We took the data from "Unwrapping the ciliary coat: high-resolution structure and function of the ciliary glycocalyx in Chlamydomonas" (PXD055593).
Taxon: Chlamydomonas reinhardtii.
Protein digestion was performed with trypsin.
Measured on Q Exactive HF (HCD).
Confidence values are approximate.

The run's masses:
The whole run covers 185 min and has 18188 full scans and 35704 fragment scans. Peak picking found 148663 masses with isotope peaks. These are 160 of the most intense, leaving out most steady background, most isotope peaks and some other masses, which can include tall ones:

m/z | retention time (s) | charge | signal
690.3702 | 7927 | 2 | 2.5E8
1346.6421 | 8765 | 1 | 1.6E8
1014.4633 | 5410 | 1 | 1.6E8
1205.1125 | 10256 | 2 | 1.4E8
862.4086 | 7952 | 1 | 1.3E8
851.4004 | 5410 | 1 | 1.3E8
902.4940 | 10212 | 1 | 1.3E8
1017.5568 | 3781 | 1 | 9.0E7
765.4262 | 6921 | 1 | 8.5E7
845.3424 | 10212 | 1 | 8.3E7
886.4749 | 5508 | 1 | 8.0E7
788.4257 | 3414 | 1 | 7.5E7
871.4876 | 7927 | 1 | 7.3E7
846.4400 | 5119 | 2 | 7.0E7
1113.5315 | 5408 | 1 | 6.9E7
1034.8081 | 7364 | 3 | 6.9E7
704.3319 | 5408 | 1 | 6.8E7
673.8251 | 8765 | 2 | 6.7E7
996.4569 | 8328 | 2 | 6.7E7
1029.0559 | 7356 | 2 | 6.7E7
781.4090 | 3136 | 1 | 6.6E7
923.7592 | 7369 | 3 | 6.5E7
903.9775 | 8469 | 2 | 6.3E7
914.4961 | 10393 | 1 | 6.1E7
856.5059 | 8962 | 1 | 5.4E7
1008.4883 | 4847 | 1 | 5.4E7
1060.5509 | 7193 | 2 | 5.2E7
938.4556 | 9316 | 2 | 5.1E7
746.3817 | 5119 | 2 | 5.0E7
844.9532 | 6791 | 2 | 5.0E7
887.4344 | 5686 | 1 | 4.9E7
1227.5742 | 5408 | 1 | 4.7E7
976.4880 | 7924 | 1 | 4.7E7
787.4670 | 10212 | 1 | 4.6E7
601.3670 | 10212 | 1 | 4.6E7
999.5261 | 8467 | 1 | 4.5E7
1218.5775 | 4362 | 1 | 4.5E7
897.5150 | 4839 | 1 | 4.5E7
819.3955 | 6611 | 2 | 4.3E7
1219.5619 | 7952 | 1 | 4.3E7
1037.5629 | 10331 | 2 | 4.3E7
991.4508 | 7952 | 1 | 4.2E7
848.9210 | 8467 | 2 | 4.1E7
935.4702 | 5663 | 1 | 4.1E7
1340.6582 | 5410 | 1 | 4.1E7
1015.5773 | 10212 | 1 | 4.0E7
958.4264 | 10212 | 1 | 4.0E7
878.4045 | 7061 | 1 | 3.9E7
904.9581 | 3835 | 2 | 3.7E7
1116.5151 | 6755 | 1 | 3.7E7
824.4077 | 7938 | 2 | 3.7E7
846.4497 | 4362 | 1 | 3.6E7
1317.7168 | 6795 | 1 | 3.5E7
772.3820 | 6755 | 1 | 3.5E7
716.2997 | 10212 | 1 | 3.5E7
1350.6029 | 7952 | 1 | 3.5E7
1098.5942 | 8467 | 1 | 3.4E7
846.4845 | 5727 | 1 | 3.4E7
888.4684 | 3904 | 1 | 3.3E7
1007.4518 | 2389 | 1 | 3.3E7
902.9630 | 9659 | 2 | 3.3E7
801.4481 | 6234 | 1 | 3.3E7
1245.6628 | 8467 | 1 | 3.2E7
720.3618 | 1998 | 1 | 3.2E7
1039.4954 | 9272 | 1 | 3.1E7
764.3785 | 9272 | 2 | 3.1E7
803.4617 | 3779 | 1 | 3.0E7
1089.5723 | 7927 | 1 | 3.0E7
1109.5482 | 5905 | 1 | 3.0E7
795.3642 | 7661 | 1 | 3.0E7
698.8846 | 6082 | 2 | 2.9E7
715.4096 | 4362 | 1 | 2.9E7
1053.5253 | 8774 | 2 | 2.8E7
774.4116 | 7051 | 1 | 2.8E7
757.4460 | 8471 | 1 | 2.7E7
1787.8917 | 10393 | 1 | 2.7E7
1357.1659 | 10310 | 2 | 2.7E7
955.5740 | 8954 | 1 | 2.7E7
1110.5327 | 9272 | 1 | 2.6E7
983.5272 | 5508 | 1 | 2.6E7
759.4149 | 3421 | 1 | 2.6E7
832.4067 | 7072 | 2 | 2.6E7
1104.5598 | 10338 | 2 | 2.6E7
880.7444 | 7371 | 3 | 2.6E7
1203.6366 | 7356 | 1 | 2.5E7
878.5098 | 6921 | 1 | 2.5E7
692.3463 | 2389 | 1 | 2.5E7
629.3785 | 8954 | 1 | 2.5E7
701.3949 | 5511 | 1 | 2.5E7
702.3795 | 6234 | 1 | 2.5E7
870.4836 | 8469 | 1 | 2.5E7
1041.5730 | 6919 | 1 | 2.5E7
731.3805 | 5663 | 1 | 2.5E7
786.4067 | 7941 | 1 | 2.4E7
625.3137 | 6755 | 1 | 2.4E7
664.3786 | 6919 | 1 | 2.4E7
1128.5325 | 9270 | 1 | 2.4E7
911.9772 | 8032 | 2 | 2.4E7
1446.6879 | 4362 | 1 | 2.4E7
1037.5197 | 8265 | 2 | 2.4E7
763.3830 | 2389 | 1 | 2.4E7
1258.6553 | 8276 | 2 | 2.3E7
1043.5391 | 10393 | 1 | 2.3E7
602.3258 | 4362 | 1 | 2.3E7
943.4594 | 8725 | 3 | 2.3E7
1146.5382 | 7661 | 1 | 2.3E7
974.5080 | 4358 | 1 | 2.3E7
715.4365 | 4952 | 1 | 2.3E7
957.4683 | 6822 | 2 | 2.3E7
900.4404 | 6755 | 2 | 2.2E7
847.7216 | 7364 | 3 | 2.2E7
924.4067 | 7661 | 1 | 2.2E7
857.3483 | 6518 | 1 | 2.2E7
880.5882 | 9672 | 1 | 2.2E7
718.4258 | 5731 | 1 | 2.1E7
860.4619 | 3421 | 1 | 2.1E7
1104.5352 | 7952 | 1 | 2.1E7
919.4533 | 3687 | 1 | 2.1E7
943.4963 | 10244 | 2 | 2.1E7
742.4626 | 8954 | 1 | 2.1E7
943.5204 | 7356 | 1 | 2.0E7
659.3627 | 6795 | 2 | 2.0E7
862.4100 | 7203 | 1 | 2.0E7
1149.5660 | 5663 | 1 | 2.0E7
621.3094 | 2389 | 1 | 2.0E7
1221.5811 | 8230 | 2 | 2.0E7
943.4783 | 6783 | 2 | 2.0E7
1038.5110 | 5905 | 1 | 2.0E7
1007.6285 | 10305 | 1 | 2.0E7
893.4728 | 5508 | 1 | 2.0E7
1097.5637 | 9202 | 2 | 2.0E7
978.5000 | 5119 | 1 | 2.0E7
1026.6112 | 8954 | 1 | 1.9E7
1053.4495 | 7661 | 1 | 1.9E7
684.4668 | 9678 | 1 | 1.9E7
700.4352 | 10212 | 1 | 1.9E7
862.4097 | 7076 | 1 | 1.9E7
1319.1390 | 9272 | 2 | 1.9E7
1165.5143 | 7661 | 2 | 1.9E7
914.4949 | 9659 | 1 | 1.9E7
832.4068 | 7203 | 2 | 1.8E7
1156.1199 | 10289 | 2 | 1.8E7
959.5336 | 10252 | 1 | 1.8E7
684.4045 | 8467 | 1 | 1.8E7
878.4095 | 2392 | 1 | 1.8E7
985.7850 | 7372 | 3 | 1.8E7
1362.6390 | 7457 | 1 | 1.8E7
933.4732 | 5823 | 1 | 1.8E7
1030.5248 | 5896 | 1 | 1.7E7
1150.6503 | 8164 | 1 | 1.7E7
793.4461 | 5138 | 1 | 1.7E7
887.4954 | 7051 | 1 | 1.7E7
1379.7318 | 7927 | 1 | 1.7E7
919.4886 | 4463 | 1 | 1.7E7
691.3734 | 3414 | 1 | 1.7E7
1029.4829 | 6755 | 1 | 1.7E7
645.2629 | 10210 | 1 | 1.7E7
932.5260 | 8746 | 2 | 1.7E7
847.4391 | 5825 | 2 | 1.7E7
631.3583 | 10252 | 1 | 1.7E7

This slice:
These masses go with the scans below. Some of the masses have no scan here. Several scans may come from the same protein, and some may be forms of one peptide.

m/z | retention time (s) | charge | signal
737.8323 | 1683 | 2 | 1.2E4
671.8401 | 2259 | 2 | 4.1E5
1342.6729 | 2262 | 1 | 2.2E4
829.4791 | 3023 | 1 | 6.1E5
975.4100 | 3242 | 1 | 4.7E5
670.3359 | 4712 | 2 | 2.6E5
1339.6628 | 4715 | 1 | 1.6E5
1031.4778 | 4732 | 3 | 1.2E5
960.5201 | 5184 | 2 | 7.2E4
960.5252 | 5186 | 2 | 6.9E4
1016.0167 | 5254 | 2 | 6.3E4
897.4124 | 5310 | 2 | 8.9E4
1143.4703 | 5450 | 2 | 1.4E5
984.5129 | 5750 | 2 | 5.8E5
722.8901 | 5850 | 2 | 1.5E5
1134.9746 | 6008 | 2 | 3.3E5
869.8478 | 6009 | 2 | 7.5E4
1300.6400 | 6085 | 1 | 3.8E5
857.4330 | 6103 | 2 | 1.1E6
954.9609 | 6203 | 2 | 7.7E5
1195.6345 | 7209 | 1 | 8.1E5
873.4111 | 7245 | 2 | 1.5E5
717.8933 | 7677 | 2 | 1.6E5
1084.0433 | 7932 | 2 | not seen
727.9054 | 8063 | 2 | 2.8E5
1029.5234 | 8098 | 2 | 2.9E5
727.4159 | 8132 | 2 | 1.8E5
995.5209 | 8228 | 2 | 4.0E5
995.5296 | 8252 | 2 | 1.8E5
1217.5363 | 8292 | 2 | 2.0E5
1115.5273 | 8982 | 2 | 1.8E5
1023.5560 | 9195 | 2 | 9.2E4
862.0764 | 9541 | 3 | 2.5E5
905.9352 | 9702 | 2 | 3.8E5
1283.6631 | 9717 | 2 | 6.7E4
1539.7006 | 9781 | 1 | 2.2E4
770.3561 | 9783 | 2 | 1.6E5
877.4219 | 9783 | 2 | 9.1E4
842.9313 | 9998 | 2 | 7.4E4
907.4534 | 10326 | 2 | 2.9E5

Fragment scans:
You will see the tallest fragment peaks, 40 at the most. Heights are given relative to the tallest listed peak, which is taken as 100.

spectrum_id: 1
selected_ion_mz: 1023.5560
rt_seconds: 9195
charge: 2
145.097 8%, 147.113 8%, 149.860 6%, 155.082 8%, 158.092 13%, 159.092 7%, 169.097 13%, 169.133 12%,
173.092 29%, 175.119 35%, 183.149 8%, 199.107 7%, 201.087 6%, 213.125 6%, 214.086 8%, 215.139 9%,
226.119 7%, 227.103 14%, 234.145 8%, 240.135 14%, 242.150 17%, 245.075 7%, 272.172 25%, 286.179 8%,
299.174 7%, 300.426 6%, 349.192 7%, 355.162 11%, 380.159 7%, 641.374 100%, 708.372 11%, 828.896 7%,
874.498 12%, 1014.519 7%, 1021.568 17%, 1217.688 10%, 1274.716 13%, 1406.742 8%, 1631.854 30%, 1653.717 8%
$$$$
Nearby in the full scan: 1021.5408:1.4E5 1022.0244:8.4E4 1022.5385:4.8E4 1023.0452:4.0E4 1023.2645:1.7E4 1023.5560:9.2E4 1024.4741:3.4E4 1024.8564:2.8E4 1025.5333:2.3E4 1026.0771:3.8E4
Assignments: 175.119: y1, 272.172: y2, 641.374: y7, 173.092: b2, 286.179: b3, 158.092: y1-NH3, 155.082: b2-H2O, 145.097: a2, 169.097: int AP, 199.107: int PE-CO, 201.087: int EA, 215.139: int TL, 227.103: int PE, 240.135: int AAP, 242.150: int VAA, 299.174: int AIGG
Peptide candidates:
#1 ATLEAAAPEAAAAPVAAAIGGPR, probability 50%
#2 AEGLQLVNGAPKRMSTFAR, probability 5%
Different peptides fit this precursor.
Source protein: Protein SirB1 N-terminal domain-containing protein (CHLRE_11g483200v5, A0A2K3D8W6), if the peptide is right

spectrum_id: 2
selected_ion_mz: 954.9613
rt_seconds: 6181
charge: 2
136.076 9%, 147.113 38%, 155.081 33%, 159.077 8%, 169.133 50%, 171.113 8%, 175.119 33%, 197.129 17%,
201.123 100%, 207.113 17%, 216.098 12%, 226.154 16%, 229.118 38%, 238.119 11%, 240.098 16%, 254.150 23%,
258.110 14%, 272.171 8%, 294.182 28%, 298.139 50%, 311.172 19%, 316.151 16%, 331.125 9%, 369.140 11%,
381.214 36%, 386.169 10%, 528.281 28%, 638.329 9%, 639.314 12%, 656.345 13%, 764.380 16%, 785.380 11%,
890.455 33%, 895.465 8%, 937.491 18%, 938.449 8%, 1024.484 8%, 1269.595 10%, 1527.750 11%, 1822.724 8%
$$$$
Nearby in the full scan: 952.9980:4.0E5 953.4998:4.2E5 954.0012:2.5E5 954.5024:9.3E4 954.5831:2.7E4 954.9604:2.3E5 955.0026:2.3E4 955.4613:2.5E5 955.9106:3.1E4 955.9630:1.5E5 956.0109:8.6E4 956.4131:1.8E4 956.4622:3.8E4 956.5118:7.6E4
Assignments: 147.113: y1, 294.182: y2, 381.214: y3, 528.281: y4, 656.345: y5, 785.380: y6, 1269.595: y10, 229.118: b2, 316.151: b3, 638.329: y5-H2O, 639.314: y5-NH3, 1024.484: y8-NH3, 298.139: b3-H2O, 201.123: a2, 155.081: int GP, 159.077: int SA, 169.133: int PV-CO, 197.129: int PV, 216.098: int SAG, 240.098: int QE-H2O, 254.150: int GPV, 258.110: int QE, 311.172: int PVN, 386.169: int QQE
Peptide candidates:
#1 DLSAGPVNNQQEQFSFK, probability 99%
Source protein: Kinesin-like protein KLP1 (KLP1, P46870)

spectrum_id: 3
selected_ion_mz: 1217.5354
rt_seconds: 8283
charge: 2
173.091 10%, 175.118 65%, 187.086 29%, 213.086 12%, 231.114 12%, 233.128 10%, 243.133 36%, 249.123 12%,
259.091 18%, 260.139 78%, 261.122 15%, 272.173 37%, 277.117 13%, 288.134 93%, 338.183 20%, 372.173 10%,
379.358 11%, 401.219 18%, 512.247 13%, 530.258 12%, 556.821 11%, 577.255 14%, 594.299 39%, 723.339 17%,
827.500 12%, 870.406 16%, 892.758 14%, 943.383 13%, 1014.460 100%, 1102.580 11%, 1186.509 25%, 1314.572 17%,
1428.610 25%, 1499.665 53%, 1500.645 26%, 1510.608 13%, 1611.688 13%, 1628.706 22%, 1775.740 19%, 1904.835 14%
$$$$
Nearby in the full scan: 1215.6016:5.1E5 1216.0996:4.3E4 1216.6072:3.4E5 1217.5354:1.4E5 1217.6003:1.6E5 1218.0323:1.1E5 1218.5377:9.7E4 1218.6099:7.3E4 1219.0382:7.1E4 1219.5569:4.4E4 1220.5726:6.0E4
Assignments: 175.118: y1, 338.183: y2, 594.299: y4, 723.339: y5, 870.406: y6, 1014.460: y8, 1186.509: y10, 1314.572: y11, 1428.610: y12, 1499.665: y13, 1628.706: y14, 1775.740: y15, 288.134: b2, 401.219: b3, 530.258: b4, 1611.688: y14-NH3, 512.247: b4-H2O, 260.139: a2, 243.133: int LE, 249.123: int EF-CO, 259.091: int EE, 277.117: int EF
Peptide candidates:
#1 TWLEEFEANQGDGSFEQQYR, probability 99%
Source protein: Uncharacterized protein (CHLRE_12g509800v5, A8IKJ2)

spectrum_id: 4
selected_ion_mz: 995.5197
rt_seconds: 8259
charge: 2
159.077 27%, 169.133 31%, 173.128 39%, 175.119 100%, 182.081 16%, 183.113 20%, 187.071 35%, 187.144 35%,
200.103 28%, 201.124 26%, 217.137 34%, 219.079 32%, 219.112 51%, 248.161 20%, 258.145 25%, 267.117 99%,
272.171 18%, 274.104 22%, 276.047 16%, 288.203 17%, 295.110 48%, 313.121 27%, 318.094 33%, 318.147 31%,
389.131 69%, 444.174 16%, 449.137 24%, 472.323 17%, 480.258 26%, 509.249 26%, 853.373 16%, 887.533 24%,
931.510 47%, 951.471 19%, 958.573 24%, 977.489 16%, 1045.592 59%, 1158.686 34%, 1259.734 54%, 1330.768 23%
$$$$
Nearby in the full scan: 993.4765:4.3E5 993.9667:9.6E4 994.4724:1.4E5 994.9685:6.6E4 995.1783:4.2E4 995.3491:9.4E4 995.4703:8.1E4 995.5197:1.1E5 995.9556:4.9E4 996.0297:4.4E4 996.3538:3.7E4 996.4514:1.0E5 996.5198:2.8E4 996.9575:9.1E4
Assignments: 175.119: y1, 288.203: y2, 472.323: y4, 887.533: y8, 958.573: y9, 1045.592: y10, 1158.686: y11, 1259.734: y12, 1330.768: y13, 201.124: b2, 258.145: b3, 183.113: b2-H2O, 173.128: a2, 274.104: int GES, 389.131: int GESD
Peptide candidates:
#1 SLGESDAATLSATSNLALLR, probability 90%
Source protein: Uncharacterized protein (CHLRE_16g656200v5, A0A2K3CT72)

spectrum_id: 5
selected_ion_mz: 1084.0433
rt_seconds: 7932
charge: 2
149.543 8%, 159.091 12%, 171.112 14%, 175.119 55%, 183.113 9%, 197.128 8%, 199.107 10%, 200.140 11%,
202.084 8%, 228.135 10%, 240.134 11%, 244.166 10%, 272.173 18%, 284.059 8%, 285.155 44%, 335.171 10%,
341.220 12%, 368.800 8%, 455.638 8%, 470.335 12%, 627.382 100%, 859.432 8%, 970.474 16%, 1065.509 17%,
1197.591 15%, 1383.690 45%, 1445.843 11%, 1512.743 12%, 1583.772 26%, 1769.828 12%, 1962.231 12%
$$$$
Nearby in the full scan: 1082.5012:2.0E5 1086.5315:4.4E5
Assignments: 175.119: y1, 1383.690: y12, 1512.743: y13, 1583.772: y14, 1769.828: y15, 171.112: b2, 285.155: b3, 159.091: W immonium
Peptide candidates:
#1 VANIWAEPSHNEETLSTLR, probability 90%
Source protein: Kinesin-like protein KLP1 (KLP1, P46870)

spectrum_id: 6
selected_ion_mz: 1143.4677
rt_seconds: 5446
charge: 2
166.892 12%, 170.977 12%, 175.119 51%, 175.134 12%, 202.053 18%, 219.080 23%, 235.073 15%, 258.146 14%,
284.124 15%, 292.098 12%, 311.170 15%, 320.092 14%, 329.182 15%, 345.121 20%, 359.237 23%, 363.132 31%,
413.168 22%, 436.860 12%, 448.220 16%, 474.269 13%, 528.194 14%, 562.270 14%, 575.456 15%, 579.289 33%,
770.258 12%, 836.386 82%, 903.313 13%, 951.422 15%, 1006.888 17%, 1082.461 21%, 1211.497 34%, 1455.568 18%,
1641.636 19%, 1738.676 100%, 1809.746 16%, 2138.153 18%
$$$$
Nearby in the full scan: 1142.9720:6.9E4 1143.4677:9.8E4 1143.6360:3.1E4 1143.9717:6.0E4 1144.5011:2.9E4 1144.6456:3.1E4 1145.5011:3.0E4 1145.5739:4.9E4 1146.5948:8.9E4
Assignments: 175.119: y1, 579.289: y4, 836.386: y7, 951.422: y8, 1082.461: y9, 1211.497: y10, 1455.568: y12, 1641.636: y14, 1738.676: y15, 1809.746: y16, 219.080: b2, 363.132: b4, 562.270: y4-NH3, 345.121: b4-H2O, 235.073: int M[Oxidation]S, 258.146: int SGI, 284.124: int PGE, 292.098: int M[Oxidation]SG, 329.182: int SGIA, 413.168: int PGEE, 528.194: int PGEED
Peptide candidates:
#1 AM[Oxidation]SGIAPGEEDEMDAGEQFER with an M+1 precursor, probability 99%
Source protein: Kinesin-like protein KLP1 (KLP1, P46870)

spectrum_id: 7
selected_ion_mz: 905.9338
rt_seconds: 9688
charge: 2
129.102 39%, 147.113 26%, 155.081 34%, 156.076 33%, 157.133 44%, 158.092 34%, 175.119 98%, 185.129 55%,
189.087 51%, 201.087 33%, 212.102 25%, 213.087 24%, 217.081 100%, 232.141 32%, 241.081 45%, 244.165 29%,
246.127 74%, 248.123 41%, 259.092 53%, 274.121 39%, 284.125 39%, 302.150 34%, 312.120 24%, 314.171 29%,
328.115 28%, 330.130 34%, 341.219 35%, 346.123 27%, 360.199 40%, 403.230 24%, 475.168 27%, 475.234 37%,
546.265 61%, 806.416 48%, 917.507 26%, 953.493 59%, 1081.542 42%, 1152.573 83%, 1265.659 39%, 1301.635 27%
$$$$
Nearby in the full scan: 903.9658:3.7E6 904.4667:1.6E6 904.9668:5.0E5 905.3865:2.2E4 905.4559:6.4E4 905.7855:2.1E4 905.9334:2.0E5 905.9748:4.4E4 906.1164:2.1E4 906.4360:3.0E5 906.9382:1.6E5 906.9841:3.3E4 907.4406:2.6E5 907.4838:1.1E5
Assignments: 175.119: y1, 232.141: y2, 360.199: y3, 546.265: y5, 806.416: y7, 953.493: y8, 1081.542: y9, 1152.573: y10, 1265.659: y11, 217.081: b2, 346.123: b3, 475.168: b4, 158.092: y1-NH3, 328.115: b3-H2O, 189.087: a2, 157.133: int AL-CO, 185.129: int AL, 201.087: int EA, 241.081: int EE-H2O, 259.092: int EE, 312.120: int EEA-H2O, 314.171: int EAL, 330.130: int EEA
Peptide candidates:
#1 SEEEALAQFFLGEQGR, probability 99%
Source protein: Kinesin-like protein KLP1 (KLP1, P46870)

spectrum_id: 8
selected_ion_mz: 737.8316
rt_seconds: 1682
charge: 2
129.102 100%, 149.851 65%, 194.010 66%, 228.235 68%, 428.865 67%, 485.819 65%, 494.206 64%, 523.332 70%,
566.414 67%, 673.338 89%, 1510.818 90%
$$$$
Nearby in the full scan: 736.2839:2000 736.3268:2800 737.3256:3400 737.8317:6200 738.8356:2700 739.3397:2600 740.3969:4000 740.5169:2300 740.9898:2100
Assignments: nothing assigned
Peptide candidates: none found

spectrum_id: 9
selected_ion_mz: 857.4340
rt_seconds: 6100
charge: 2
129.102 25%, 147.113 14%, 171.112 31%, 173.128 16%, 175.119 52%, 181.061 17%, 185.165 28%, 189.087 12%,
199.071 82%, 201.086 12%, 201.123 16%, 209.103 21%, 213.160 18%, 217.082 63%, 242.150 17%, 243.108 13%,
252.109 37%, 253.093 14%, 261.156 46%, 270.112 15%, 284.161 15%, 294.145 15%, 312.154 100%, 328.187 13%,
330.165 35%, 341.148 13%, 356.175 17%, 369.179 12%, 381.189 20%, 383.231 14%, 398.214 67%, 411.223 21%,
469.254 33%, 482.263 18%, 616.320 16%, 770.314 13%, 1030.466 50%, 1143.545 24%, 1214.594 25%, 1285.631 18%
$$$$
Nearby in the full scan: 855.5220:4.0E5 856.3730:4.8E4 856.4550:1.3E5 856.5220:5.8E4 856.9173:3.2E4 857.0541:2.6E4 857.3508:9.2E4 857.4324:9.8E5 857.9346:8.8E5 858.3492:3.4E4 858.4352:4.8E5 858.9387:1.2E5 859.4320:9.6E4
Assignments: 147.113: y1, 261.156: y2, 398.214: y3, 469.254: y4, 616.320: y5, 1030.466: y9, 1143.545: y10, 1214.594: y11, 1285.631: y12, 217.082: b2, 330.165: b3, 129.102: y1-H2O, 381.189: y3-NH3, 199.071: b2-H2O, 312.154: b3-H2O, 411.223: b4-H2O, 482.263: b5-H2O, 189.087: a2, 171.112: int VA, 173.128: int SI-CO, 185.165: int IV-CO, 201.123: int SI, 209.103: int AH, 213.160: int IV, 242.150: int VAA, 243.108: int NQ, 252.109: int HN
Peptide candidates:
#1 ESIVAAIGDNQFAHNK, probability 99%
Source protein: Dynein light chain 9 (CHLRE_10g428850v5, Q2VIY5)

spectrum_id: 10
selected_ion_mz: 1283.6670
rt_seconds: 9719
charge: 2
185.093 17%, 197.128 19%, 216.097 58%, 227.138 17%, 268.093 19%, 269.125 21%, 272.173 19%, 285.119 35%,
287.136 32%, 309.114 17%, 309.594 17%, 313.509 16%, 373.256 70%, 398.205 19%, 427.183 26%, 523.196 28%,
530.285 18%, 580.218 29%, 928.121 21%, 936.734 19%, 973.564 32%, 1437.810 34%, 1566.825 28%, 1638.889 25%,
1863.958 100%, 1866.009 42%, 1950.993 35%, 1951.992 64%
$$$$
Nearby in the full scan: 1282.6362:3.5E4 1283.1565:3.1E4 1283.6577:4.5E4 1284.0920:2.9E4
Assignments: 373.256: y3, 973.564: y9, 1437.810: y13, 1566.825: y14, 1863.958: y17, 1950.993: y18, 287.136: b4, 269.125: b4-H2O, 185.093: int SP, 216.097: int SQ, 427.183: int PEAE, 1951.992: y18 isotope
Peptide candidates:
#1 GAASQSISPEAEYSTIIVTTADVVR with an M+1 precursor, probability 90%
Source protein: Uncharacterized protein (CHLRE_12g555950v5, A0A2K3D5V4)

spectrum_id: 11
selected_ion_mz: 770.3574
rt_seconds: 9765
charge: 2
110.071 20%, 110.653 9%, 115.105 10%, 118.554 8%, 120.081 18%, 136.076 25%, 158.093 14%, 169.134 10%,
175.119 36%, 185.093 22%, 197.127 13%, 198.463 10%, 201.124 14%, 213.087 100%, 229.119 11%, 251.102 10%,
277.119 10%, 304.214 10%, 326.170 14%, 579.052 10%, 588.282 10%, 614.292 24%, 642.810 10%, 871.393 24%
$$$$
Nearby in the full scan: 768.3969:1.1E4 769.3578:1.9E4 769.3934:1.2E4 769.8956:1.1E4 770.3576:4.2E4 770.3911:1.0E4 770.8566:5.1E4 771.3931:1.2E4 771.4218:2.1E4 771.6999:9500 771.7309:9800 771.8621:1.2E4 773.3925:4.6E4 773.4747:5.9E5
Assignments: 175.119: y1, 614.292: y4, 871.393: y7, 213.087: b2, 326.170: b3, 158.093: y1-NH3, 185.093: a2, 201.124: int DL-CO, 229.119: int DL, 277.119: int FE, 120.081: F immonium, 136.076: Y immonium
Peptide candidates:
#1 PDLLDDAADYFER, probability 85%
Source protein: Uncharacterized protein (CHLRE_12g555950v5, A0A2K3D5V4)

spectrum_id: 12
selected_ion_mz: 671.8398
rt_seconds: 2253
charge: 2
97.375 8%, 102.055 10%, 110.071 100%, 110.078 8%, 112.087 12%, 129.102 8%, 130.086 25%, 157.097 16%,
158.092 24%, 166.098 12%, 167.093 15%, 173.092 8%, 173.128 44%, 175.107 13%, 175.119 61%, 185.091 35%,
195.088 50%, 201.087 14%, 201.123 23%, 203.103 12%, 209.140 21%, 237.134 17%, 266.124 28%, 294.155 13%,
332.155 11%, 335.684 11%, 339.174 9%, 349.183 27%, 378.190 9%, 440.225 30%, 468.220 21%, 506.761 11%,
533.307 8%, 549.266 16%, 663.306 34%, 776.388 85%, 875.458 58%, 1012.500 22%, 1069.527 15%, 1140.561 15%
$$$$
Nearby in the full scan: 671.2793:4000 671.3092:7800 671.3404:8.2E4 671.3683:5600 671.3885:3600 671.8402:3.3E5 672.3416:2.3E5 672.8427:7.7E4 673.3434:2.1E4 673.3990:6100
Assignments: 175.119: y1, 349.183: y3, 549.266: y5, 663.306: y6, 332.155: y6++, 776.388: y7, 875.458: y8, 506.761: y9++, 203.103: b2, 468.220: b5, 158.092: y1-NH3, 185.091: b2-H2O, 175.107: a2, 440.225: a5, 167.093: int GH-CO, 173.092: int TA, 195.088: int GH, 201.087: int AE, 209.140: int HV-CO, 237.134: int HV, 266.124: int AGH, 294.155: int GHV, 102.055: E immonium, 110.071: H immonium, 112.087: R-NH3 immonium
Peptide candidates:
#1 TTAGHVLNAESSR, probability 99%
Source protein: Kinesin-like protein KLP1 (KLP1, P46870)

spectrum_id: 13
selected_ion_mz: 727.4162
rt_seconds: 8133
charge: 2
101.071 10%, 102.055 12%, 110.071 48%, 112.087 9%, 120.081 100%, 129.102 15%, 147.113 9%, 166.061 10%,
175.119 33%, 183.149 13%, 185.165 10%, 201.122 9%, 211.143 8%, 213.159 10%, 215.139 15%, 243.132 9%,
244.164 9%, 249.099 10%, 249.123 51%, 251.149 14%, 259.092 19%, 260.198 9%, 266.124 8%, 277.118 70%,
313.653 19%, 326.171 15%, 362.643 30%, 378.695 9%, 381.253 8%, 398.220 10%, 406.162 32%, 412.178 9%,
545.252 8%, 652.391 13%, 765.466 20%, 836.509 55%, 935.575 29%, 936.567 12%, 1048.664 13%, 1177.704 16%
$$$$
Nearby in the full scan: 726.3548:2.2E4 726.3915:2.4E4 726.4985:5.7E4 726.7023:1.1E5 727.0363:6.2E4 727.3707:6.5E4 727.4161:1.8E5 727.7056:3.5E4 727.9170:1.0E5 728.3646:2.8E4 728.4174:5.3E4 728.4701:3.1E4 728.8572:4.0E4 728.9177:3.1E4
Assignments: 175.119: y1, 652.391: y5, 765.466: y6, 836.509: y7, 935.575: y8, 1048.664: y9, 1177.704: y10, 277.118: b2, 406.162: b3, 249.123: a2, 185.165: int LV-CO, 213.159: int LV, 215.139: int EL-CO, 243.132: int EL, 259.092: int EE, 266.124: int QH, 101.071: Q immonium, 102.055: E immonium, 110.071: H immonium, 112.087: R-NH3 immonium, 120.081: F immonium
Peptide candidates:
#1 FEELVALQHVLR, probability 99%
Source protein: Dynein regulatory complex protein 9 (DRC9, A8HQ54)

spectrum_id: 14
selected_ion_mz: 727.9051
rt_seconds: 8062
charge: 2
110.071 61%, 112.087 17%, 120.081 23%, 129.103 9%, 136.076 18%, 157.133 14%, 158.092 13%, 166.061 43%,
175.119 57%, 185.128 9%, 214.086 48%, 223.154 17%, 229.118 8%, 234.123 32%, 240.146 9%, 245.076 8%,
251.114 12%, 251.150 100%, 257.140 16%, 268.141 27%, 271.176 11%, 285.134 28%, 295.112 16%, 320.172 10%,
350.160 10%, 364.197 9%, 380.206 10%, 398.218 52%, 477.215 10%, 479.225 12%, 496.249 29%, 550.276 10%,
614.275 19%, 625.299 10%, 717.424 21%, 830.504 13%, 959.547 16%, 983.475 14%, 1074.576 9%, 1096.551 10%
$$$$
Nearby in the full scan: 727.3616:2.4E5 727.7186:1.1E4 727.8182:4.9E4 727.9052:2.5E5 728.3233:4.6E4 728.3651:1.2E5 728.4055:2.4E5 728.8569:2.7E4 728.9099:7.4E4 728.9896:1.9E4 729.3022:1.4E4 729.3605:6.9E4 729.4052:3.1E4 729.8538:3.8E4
Assignments: 175.119: y1, 717.424: y7, 830.504: y8, 959.547: y9, 1074.576: y10, 268.141: b2, 496.249: b4, 625.299: b5, 983.475: b9, 1096.551: b10, 158.092: y1-NH3, 271.176: y2-NH3, 251.114: b2-NH3, 364.197: b3-NH3, 479.225: b4-NH3, 240.146: a2, 112.087: R-NH3 immonium
Peptide candidates:
#1 [Gln->pyro-Glu]-QRIDELSSALALR, probability 99%
Source protein: Kinesin-like protein KLP1 (KLP1, P46870)

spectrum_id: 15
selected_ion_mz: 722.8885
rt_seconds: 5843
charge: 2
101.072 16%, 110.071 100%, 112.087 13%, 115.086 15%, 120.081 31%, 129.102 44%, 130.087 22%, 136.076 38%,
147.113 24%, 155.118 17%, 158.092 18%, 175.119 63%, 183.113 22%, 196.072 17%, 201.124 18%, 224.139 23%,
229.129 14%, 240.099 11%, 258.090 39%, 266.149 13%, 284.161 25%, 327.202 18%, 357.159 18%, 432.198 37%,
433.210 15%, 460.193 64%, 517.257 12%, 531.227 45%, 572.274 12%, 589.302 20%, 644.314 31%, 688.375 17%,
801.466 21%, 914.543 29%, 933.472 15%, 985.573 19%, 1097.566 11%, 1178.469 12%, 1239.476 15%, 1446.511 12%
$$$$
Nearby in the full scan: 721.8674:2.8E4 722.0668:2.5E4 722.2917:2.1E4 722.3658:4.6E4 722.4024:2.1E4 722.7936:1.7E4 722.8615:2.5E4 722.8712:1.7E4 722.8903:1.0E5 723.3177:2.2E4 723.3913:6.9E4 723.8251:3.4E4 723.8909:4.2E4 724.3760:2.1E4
Assignments: 175.119: y1, 433.210: y5, 589.302: y7, 688.375: y8, 801.466: y9, 914.543: y10, 985.573: y11, 460.193: b5, 531.227: b6, 644.314: b7, 158.092: y1-NH3, 572.274: y7-NH3, 432.198: a5, 101.072: Q immonium, 110.071: H immonium, 112.087: R-NH3 immonium
Peptide candidates:
#1 [Gln->pyro-Glu]-QPGGHALLVGVGGSGR, probability 90%
Source protein: Uncharacterized protein (CHLRE_12g555950v5, A0A2K3D5V4)

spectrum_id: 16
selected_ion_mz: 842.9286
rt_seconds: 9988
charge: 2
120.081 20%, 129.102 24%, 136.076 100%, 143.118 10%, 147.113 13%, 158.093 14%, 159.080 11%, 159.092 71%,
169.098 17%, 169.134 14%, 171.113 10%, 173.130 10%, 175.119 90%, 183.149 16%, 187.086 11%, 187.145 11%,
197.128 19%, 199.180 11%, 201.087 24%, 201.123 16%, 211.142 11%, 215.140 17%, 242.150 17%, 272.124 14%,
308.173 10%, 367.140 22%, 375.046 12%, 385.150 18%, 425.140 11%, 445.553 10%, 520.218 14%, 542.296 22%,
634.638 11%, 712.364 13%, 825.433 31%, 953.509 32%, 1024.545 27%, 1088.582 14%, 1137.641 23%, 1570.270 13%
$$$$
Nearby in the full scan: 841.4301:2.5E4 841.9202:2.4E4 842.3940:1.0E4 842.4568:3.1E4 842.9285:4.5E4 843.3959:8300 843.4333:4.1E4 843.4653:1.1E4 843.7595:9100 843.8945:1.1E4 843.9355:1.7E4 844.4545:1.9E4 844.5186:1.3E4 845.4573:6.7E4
Assignments: 175.119: y1, 712.364: y6, 953.509: y9, 1024.545: y10, 1137.641: y11, 385.150: b3, 158.093: y1-NH3, 367.140: b3-H2O, 201.123: int SL, 242.150: int LAG, 136.076: Y immonium, 159.092: W immonium
Peptide candidates:
#1 [Gln->pyro-Glu]-QSWYLAGALEHSLAR, probability 90%
Source protein: Uncharacterized protein (CHLRE_10g430700v5, A0A2K3D9U8)

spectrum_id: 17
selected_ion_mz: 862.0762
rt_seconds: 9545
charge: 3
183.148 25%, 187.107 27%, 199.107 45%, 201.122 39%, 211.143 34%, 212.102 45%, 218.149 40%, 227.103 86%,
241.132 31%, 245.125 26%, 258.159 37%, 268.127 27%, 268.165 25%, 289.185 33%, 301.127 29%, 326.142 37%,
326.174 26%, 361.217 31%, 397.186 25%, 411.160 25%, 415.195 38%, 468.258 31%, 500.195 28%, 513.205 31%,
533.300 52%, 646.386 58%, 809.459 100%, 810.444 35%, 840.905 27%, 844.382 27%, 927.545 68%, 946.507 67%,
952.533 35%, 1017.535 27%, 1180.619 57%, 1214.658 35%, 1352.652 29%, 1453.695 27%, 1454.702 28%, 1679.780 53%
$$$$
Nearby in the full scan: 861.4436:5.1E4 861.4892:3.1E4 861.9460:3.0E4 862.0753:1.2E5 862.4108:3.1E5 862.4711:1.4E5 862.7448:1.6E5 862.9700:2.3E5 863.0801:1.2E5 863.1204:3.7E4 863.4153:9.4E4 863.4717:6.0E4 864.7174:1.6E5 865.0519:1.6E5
Assignments: 533.300: y5, 646.386: y6, 809.459: y7, 946.507: y8, 1017.535: y9, 1180.619: y10, 1352.652: y12, 1453.695: y13, 1679.780: y15, 245.125: y2-NH3, 513.205: b6-NH3, 212.102: int GPG, 326.142: int PGGN, 500.195: int PETGD, 1454.702: y13 isotope
Peptide candidates:
#1 FGPGGNFDLPETGDYAHYLSALSR, probability 90%
Source protein: Uncharacterized protein (CHLRE_12g555950v5, A0A2K3D5V4)

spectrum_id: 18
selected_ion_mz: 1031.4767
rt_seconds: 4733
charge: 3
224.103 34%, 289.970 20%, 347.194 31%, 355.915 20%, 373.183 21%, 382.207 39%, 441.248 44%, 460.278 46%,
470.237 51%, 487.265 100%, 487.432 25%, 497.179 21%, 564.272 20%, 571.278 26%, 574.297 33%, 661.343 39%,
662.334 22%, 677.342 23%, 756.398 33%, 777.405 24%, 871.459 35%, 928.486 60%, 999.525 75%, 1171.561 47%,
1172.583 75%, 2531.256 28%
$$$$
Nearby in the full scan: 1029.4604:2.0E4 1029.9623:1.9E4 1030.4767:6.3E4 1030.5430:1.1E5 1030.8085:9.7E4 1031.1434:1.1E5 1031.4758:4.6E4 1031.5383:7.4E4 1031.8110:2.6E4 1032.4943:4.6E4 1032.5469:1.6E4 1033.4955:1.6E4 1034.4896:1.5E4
Assignments: 487.265: y5, 574.297: y6, 871.459: y9, 928.486: y10, 999.525: y11, 1171.561: y13, 677.342: b8, 373.183: y4-NH3, 470.237: y5-NH3, 756.398: y8-H2O, 224.103: b3-H2O, 382.207: int PGGGL
Peptide candidates:
#1 SPGGGLHAQASSHTDAGSNWGDAGPLSSPGGTR with an M+3 precursor, probability 40%
#2 SPGGGLHAQASSHTDAGSN[Deamidated]WGDAGPLSSPGGTR with an M+2 precursor, probability 15%
Deamidation and a 13C precursor both add about 1 Da.
Source protein: Kinesin-like protein KLP1 (KLP1, P46870), if the peptide is right

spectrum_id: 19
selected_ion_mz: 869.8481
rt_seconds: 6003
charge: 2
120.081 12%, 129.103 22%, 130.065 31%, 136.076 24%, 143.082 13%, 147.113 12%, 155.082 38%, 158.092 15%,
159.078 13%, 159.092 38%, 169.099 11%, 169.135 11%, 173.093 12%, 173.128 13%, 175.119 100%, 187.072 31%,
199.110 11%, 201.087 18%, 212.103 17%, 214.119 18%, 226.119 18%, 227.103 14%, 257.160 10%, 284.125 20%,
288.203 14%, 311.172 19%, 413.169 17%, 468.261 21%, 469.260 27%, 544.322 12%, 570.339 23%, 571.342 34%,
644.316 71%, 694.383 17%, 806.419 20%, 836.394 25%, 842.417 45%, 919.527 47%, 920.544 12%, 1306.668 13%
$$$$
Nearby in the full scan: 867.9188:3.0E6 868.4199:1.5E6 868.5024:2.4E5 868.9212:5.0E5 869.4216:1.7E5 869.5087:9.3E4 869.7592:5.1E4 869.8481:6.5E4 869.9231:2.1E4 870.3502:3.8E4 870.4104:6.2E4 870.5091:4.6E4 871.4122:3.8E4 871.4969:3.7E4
Assignments: 175.119: y1, 836.394: y7, 155.082: b2, 284.125: b3, 413.169: b4, 158.092: y1-NH3, 120.081: F immonium
Peptide candidates:
#1 PGEEDEMDAGEQFER, probability 70%
Source protein: Kinesin-like protein KLP1 (KLP1, P46870), if the peptide is right

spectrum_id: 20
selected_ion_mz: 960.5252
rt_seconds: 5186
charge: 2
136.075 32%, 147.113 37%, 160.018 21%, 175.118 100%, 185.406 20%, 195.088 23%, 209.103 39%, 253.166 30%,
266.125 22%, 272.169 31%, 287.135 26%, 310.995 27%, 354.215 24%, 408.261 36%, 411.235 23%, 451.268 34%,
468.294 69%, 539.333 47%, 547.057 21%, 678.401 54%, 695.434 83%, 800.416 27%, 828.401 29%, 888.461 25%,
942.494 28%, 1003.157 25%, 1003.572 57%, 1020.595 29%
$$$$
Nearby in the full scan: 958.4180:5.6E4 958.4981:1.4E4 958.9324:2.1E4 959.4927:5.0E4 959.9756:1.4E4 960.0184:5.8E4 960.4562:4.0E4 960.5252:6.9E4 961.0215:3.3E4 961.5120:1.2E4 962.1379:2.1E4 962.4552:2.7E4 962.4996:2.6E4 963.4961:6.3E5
Assignments: 175.118: y1, 468.294: y4, 695.434: y6, 1020.595: y9, 287.135: b4, 828.401: b9, 354.215: y3-NH3, 451.268: y4-NH3, 678.401: y6-NH3, 1003.572: y9-NH3, 195.088: int GH, 209.103: int HA, 266.125: int GHA
Peptide candidates:
#1 ATGGFTVGHAPLDARPPVR with an M+1 precursor, probability 90%
Source protein: Kinesin-like protein KLP1 (KLP1, P46870)

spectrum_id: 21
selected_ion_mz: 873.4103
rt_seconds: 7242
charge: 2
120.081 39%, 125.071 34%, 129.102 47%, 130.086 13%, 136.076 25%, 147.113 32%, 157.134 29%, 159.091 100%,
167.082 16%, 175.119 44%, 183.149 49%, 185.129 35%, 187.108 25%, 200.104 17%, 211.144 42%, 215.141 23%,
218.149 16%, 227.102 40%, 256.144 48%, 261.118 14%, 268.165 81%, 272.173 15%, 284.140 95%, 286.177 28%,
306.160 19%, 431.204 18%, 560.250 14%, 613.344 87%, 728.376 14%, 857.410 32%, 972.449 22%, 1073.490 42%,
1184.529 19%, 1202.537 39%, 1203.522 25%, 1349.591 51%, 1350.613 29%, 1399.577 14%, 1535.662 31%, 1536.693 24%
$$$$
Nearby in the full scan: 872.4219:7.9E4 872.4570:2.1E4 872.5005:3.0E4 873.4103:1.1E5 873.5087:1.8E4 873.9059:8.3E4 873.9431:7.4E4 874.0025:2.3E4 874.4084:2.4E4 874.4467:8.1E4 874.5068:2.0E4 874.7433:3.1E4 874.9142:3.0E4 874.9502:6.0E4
Assignments: 187.108: y2, 613.344: y7, 728.376: y8, 857.410: y9, 972.449: y10, 1073.490: y11, 1202.537: y12, 1349.591: y13, 1535.662: y14, 211.144: b2, 1184.529: y12-H2O, 183.149: a2, 200.104: int AGA, 256.144: int PW-CO, 284.140: int PW, 560.250: int PWFE, 120.081: F immonium, 159.091: W immonium
Peptide candidates:
#1 LPWFETDEDAGAARPA, probability 99%
Source protein: Protein kinase domain-containing protein (CHLRE_03g206650v5, A8IX78)

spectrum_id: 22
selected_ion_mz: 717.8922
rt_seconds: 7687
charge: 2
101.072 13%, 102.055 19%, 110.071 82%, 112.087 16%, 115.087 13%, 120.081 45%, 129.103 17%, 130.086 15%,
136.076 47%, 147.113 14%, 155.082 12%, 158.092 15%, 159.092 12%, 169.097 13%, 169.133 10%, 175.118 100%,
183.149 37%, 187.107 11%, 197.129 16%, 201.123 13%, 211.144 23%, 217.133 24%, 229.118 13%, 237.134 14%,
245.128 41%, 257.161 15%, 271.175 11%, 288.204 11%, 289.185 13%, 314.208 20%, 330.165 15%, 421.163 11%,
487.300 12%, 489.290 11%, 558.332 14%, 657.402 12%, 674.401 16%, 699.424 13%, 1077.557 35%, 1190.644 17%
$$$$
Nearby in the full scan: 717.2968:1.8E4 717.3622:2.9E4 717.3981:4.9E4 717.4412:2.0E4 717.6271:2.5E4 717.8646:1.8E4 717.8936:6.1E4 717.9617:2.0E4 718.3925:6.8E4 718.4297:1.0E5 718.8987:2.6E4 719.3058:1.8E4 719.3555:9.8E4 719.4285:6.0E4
Assignments: 175.118: y1, 288.204: y2, 487.300: y5, 558.332: y6, 657.402: y7, 1077.557: y10, 1190.644: y11, 245.128: b2, 158.092: y1-NH3, 271.175: y2-NH3, 217.133: a2, 183.149: int PI-CO, 211.144: int PI, 101.072: Q immonium, 102.055: E immonium, 112.087: R-NH3 immonium, 120.081: F immonium, 136.076: Y immonium
Peptide candidates:
#1 FPIYEQVAGAALR, probability 99%
Source protein: Uncharacterized protein (CHLRE_10g430700v5, A0A2K3D9U8)

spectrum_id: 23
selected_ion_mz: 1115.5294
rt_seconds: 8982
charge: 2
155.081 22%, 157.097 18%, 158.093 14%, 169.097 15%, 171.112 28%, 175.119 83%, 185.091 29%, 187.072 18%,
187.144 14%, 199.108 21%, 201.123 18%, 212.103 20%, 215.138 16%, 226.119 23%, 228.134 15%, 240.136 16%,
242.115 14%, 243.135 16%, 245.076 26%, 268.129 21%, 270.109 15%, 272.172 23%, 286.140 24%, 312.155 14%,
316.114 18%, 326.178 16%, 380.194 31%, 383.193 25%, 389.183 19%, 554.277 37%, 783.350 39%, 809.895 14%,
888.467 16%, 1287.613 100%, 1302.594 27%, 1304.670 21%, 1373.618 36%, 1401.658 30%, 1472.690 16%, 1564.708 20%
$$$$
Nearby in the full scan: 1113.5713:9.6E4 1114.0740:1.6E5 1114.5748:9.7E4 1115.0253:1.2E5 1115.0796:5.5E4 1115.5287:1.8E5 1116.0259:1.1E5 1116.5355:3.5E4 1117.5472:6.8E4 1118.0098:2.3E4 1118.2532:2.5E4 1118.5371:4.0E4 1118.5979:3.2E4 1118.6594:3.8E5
Assignments: 175.119: y1, 554.277: y4, 783.350: y6, 1302.594: y11, 1373.618: y12, 1472.690: y13, 171.112: b2, 286.140: b3, 158.093: y1-NH3, 268.129: b3-H2O, 228.134: int GAV, 316.114: int ADE
Peptide candidates:
#1 VADELTGAVAGLAYDNDTFMR with an M+1 precursor, probability 90%
Source protein: Uncharacterized protein (CHLRE_10g430700v5, A0A2K3D9U8)

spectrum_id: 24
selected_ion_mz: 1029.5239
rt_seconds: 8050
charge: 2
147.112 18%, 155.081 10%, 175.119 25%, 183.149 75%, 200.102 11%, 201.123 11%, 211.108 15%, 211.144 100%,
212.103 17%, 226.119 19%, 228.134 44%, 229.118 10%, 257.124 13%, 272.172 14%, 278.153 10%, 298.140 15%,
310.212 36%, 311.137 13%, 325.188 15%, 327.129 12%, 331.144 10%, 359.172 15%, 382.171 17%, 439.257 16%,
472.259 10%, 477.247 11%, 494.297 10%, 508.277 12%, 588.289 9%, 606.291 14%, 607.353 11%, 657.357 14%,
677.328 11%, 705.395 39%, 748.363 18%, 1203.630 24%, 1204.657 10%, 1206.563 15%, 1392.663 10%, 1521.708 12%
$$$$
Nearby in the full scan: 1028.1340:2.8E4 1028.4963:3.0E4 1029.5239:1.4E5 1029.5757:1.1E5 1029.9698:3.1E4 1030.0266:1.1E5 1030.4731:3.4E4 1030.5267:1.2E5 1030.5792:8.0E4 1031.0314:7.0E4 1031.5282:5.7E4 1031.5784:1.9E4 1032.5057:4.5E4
Assignments: 147.112: y1, 278.153: y2, 477.247: y4, 606.291: y5, 677.328: y6, 748.363: y7, 1206.563: y11, 1392.663: y13, 1521.708: y14, 228.134: b2, 325.188: b3, 211.108: b2-NH3, 310.212: int PLV, 331.144: int MAQ, 439.257: int PLVE
Peptide candidates:
#1 VQPLVESVMAQQAAEQAMK, probability 99%
Source protein: Dynein regulatory complex protein 9 (DRC9, A8HQ54)

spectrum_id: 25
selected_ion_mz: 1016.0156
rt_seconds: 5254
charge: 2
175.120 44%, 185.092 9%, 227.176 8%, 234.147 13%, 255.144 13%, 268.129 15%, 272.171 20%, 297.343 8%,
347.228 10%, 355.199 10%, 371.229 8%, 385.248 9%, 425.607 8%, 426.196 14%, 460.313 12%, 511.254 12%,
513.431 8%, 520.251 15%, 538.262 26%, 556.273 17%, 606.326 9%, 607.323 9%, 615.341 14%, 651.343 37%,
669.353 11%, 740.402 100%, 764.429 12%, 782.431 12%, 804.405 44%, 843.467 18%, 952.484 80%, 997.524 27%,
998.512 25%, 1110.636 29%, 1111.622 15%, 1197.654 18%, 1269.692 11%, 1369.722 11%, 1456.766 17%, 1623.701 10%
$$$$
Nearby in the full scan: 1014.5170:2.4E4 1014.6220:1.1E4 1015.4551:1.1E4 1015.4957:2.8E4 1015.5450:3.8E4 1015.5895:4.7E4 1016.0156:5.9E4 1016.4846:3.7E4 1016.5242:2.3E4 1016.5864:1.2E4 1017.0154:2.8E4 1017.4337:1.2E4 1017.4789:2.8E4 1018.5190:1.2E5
Assignments: 175.120: y1, 272.171: y2, 843.467: y9, 1110.636: y12, 1197.654: y13, 1369.722: y15, 1456.766: y16, 185.092: b2, 255.144: y2-NH3, 268.129: b3-H2O, 426.196: b5-H2O, 355.199: int SPAV
Peptide candidates:
#1 PSTASMSTASPAVGGAATITPR, probability 90%
Source protein: Uncharacterized protein (CHLRE_16g656200v5, A0A2K3CT72)

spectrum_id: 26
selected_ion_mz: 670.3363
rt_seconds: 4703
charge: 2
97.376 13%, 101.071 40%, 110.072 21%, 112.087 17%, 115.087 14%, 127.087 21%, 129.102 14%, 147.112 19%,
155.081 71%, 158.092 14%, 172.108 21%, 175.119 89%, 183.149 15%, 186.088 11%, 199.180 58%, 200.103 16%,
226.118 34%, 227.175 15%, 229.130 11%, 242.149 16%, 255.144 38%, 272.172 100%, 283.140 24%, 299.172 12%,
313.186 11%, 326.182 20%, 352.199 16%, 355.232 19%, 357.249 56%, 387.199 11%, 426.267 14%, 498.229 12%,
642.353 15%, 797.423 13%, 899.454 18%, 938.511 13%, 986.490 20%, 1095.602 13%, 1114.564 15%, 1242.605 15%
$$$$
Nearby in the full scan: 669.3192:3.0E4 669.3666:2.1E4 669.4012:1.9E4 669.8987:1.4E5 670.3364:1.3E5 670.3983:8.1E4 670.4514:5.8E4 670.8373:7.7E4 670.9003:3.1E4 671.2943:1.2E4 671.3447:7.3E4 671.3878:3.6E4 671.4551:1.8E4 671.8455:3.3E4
Assignments: 175.119: y1, 272.172: y2, 642.353: y6, 899.454: y9, 986.490: y10, 1242.605: y14, 155.081: b2, 226.118: b3, 283.140: b4, 498.229: b7, 158.092: y1-NH3, 255.144: y2-NH3, 127.087: a2, 186.088: int GAG, 200.103: int AGA, 242.149: int ALG, 112.087: R-NH3 immonium
Peptide candidates:
#1 PGAGASGAEALGEPR, probability 99%
Source protein: Kinesin-like protein KLP1 (KLP1, P46870)

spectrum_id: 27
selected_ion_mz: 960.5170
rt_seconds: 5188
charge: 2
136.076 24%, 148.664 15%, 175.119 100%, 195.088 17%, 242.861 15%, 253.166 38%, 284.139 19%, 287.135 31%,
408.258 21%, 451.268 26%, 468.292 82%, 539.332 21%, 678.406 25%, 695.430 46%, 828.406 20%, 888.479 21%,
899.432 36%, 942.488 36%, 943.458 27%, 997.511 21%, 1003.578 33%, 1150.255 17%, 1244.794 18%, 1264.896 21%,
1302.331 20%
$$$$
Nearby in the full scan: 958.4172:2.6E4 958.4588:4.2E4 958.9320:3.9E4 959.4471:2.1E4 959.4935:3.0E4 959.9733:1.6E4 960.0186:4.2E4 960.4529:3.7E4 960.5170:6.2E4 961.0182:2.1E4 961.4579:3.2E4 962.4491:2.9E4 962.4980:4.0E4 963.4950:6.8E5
Assignments: 175.119: y1, 468.292: y4, 695.430: y6, 287.135: b4, 828.406: b9, 899.432: b10, 451.268: y4-NH3, 678.406: y6-NH3, 195.088: int GH
Peptide candidates:
#1 ATGGFTVGHAPLDARPPVR with an M+1 precursor, probability 90%
Source protein: Kinesin-like protein KLP1 (KLP1, P46870)

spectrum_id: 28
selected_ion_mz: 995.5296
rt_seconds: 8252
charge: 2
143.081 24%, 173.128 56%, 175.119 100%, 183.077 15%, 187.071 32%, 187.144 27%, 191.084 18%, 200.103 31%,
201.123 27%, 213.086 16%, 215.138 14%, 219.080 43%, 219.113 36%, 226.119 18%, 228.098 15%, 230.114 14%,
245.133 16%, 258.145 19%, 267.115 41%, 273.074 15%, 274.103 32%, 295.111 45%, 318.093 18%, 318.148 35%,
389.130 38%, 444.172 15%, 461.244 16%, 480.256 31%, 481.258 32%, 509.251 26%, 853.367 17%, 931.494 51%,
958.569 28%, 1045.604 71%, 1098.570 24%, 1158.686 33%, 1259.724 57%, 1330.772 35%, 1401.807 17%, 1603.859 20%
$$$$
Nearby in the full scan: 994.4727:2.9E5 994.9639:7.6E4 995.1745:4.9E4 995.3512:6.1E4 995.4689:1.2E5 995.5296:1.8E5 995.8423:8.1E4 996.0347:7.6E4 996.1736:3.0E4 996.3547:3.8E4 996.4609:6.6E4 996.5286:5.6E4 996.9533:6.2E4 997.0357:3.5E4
The same precursor as scan 4 and at about the same time. The peaks in common include that scan's b2, b3, y1, y9, y10, y11, y12 and y13.
Assignments: 175.119: y1, 958.569: y9, 1045.604: y10, 1158.686: y11, 1259.724: y12, 1330.772: y13, 1401.807: y14, 1603.859: y16, 201.123: b2, 258.145: b3, 173.128: a2, 274.103: int GES, 389.130: int GESD
Peptide candidates:
#1 SLGESDAATLSATSNLALLR, probability 99%
Source protein: Uncharacterized protein (CHLRE_16g656200v5, A0A2K3CT72)

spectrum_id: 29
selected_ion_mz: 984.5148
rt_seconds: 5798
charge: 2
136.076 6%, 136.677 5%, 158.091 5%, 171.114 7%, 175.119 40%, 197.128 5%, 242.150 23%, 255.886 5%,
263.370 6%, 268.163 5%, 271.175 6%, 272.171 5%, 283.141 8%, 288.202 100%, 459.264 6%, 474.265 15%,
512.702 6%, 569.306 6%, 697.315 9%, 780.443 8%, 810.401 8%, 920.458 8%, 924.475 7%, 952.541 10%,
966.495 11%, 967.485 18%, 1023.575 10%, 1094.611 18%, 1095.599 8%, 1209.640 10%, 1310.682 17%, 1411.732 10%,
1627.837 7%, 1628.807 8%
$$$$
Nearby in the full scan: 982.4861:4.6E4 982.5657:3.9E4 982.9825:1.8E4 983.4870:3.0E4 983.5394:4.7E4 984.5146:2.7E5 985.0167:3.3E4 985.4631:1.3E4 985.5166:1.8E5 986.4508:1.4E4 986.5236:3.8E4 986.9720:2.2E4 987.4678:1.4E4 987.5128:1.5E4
Assignments: 175.119: y1, 288.202: y2, 780.443: y7, 952.541: y9, 1023.575: y10, 1094.611: y11, 1209.640: y12, 1310.682: y13, 1411.732: y14, 242.150: b3, 158.091: y1-NH3, 271.175: y2-NH3, 171.114: int GL
Peptide candidates:
#1 AGLVDTTTDAATAGAVQHLR, probability 99%
Source protein: Uncharacterized protein (CHLRE_12g555950v5, A0A2K3D5V4)

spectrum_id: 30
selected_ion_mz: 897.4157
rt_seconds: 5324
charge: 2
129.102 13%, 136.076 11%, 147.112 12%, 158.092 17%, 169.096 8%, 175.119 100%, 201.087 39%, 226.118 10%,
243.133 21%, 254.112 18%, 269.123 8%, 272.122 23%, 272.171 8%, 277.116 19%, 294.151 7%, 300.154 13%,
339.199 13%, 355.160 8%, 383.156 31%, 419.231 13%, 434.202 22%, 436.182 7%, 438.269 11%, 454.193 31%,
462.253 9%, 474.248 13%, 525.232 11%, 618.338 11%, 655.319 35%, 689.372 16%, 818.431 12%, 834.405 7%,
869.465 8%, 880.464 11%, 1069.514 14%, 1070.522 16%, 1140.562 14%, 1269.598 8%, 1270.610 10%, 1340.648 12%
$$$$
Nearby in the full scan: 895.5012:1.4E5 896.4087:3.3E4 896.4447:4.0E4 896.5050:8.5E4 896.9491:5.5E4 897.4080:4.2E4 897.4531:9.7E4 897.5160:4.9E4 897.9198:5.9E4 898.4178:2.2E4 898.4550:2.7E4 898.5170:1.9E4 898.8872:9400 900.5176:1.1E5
Assignments: 175.119: y1, 618.338: y6, 689.372: y7, 818.431: y8, 1069.514: y11, 1140.562: y12, 1269.598: y13, 1340.648: y14, 254.112: b3, 383.156: b4, 454.193: b5, 525.232: b6, 158.092: y1-NH3, 436.182: b5-H2O, 226.118: a3, 355.160: a4, 201.087: int AE, 272.122: int AAE, 1070.522: y11 isotope, 1270.610: y13 isotope
Peptide candidates:
#1 [Gln->pyro-Glu]-QAAEAAEAGGHEAAAGMLR, probability 99%
Source protein: DUF924 domain-containing protein (CHLRE_07g329650v5, A0A2K3DJU8)

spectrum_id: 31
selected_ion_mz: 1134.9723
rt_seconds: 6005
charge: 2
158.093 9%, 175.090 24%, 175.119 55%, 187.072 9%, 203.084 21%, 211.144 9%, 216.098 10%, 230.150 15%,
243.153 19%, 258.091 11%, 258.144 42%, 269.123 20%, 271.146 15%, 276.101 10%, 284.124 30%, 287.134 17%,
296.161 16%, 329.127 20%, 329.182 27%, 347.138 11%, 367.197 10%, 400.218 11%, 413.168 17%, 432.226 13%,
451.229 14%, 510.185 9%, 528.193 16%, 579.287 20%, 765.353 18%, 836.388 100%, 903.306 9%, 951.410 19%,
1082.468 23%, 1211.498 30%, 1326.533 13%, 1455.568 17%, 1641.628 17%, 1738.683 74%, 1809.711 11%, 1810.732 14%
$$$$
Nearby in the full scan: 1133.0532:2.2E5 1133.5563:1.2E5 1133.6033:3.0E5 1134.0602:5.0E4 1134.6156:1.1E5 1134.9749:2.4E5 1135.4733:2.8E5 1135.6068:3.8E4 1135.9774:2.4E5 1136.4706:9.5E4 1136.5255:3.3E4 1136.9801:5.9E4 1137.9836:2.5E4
Assignments: 175.119: y1, 451.229: y3, 579.287: y4, 765.353: y6, 836.388: y7, 951.410: y8, 1211.498: y10, 1326.533: y11, 1455.568: y12, 1641.628: y14, 1738.683: y15, 1809.711: y16, 203.084: b2, 347.138: b4, 158.093: y1-NH3, 287.134: y2-NH3, 329.127: b4-H2O, 175.090: a2, 187.072: int GE, 258.091: int MSG-H2O, 258.144: int SGI, 276.101: int MSG, 284.124: int PGE, 329.182: int SGIA, 413.168: int PGEE, 528.193: int PGEED
Peptide candidates:
#1 AMSGIAPGEEDEMDAGEQFER, probability 99%
Source protein: Kinesin-like protein KLP1 (KLP1, P46870)

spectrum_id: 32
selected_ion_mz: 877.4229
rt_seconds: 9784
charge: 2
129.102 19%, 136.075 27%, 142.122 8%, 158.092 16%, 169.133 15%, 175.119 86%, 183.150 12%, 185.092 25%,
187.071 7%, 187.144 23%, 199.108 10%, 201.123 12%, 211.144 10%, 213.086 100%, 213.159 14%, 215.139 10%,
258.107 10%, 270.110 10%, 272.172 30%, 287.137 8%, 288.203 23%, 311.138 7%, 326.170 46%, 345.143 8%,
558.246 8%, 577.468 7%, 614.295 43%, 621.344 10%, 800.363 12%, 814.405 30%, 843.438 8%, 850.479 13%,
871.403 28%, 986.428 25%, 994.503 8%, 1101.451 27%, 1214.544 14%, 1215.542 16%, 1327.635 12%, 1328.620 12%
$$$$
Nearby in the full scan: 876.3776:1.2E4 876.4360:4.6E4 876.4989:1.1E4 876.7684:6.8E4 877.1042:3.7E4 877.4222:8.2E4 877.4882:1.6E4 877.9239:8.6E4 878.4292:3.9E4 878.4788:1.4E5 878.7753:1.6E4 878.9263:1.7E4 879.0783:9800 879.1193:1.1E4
Against scan 11, the neutral mass is about 214.13 Da heavier. The two peak together, so the shorter may have broken off the longer in the ion source. The peaks in common include scan 11's y1, y4 and y7.
Assignments: 175.119: y1, 614.295: y4, 800.363: y6, 871.403: y7, 986.428: y8, 1101.451: y9, 1214.544: y10, 1327.635: y11, 215.139: b2, 158.092: y1-NH3, 287.137: y2-NH3, 187.144: a2, 185.092: int PD-CO, 187.071: int DA, 199.108: int TP, 213.086: int PD, 311.138: int YF, 326.170: int PDL, 136.075: Y immonium, 1215.542: y10 isotope
Peptide candidates:
#1 LTPDLLDDAADYFER, probability 99%
Source protein: Uncharacterized protein (CHLRE_12g555950v5, A0A2K3D5V4)

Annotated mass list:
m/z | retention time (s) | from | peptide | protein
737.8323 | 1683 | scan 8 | unlabelled | -
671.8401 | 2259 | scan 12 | TTAGHVLNAESSR | KLP1
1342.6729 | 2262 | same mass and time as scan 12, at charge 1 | TTAGHVLNAESSR | KLP1
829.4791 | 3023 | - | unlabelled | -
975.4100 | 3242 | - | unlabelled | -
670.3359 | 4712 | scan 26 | PGAGASGAEALGEPR | KLP1
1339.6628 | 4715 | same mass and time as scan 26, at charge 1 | PGAGASGAEALGEPR | KLP1
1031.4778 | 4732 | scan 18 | SPGGGLHAQASSHTDAGSNWGDAGPLSSPGGTR with an M+3 precursor (only a guess) | KLP1, if the peptide is right
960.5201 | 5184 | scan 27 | ATGGFTVGHAPLDARPPVR with an M+1 precursor | KLP1
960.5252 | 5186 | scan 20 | ATGGFTVGHAPLDARPPVR with an M+1 precursor | KLP1
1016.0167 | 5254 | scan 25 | PSTASMSTASPAVGGAATITPR | Uncharacterized protein (A0A2K3CT72)
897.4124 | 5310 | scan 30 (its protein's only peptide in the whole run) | [Gln->pyro-Glu]-QAAEAAEAGGHEAAAGMLR | DUF924 domain-containing protein (A0A2K3DJU8) (rests on one peptide)
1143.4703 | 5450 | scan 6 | AM[Oxidation]SGIAPGEEDEMDAGEQFER with an M+1 precursor | KLP1
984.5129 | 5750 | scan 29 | AGLVDTTTDAATAGAVQHLR | Uncharacterized protein (A0A2K3D5V4)
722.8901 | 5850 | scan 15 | [Gln->pyro-Glu]-QPGGHALLVGVGGSGR | Uncharacterized protein (A0A2K3D5V4)
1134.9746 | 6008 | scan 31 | AMSGIAPGEEDEMDAGEQFER | KLP1
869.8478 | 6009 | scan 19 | PGEEDEMDAGEQFER (uncertain) | KLP1, if the peptide is right
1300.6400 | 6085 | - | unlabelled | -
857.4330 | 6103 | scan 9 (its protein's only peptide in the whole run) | ESIVAAIGDNQFAHNK | Dynein light chain 9 (Q2VIY5) (rests on one peptide)
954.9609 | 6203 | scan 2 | DLSAGPVNNQQEQFSFK | KLP1
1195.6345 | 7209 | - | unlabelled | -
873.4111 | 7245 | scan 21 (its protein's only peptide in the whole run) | LPWFETDEDAGAARPA | Protein kinase domain-containing protein (A8IX78) (rests on one peptide)
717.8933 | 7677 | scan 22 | FPIYEQVAGAALR | Uncharacterized protein (A0A2K3D9U8)
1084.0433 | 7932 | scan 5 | VANIWAEPSHNEETLSTLR | KLP1
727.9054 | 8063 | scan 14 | [Gln->pyro-Glu]-QRIDELSSALALR | KLP1
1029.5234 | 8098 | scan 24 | VQPLVESVMAQQAAEQAMK | DRC9
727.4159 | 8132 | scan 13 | FEELVALQHVLR | DRC9
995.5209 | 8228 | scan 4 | SLGESDAATLSATSNLALLR | Uncharacterized protein (A0A2K3CT72)
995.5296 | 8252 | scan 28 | SLGESDAATLSATSNLALLR | Uncharacterized protein (A0A2K3CT72)
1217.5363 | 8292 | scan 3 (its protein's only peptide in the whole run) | TWLEEFEANQGDGSFEQQYR | Uncharacterized protein (A8IKJ2) (rests on one peptide)
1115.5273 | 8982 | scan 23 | VADELTGAVAGLAYDNDTFMR with an M+1 precursor | Uncharacterized protein (A0A2K3D9U8)
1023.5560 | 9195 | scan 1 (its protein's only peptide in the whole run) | ATLEAAAPEAAAAPVAAAIGGPR (only a guess) | Protein SirB1 N-terminal domain-containing protein (A0A2K3D8W6), if the peptide is right (rests on one peptide)
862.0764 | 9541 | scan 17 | FGPGGNFDLPETGDYAHYLSALSR | Uncharacterized protein (A0A2K3D5V4)
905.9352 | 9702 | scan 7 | SEEEALAQFFLGEQGR | KLP1
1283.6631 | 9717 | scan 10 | GAASQSISPEAEYSTIIVTTADVVR with an M+1 precursor | Uncharacterized protein (A0A2K3D5V4)
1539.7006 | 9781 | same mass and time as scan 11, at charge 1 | PDLLDDAADYFER | Uncharacterized protein (A0A2K3D5V4)
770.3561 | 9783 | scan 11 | PDLLDDAADYFER | Uncharacterized protein (A0A2K3D5V4)
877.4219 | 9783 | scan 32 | LTPDLLDDAADYFER | Uncharacterized protein (A0A2K3D5V4)
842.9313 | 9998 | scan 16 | [Gln->pyro-Glu]-QSWYLAGALEHSLAR | Uncharacterized protein (A0A2K3D9U8)
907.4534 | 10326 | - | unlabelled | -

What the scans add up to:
- Scans 2, 5, 6, 7, 12, 14, 20, 26, 27 and 31: 8 peptides of Kinesin-like protein KLP1 (KLP1, P46870). These scans cover residues 38-54, 183-211, 309-327, 470-488, 494-508, 599-611 and 695-715 of its 776 residues. Scans 18 and 19 may belong here too.
- Scans 4, 25 and 28: 2 peptides of Uncharacterized protein (CHLRE_16g656200v5, A0A2K3CT72). These scans cover residues 334-353 and 1234-1255 of its 1546 residues.
- Scans 10, 11, 15, 17, 29 and 32: 6 peptides of Uncharacterized protein (CHLRE_12g555950v5, A0A2K3D5V4). These scans cover residues 367-386, 649-663, 2565-2589, 2965-2980 and 4303-4326 of its 4757 residues.
- Scans 13 and 24: 2 peptides of Dynein regulatory complex protein 9 (DRC9, A8HQ54). These scans cover residues 83-94 and 131-149 of its 373 residues.
- Scans 16, 22 and 23: 3 peptides of Uncharacterized protein (CHLRE_10g430700v5, A0A2K3D9U8). These scans cover residues 324-336, 1968-1982 and 2323-2343 of its 3085 residues.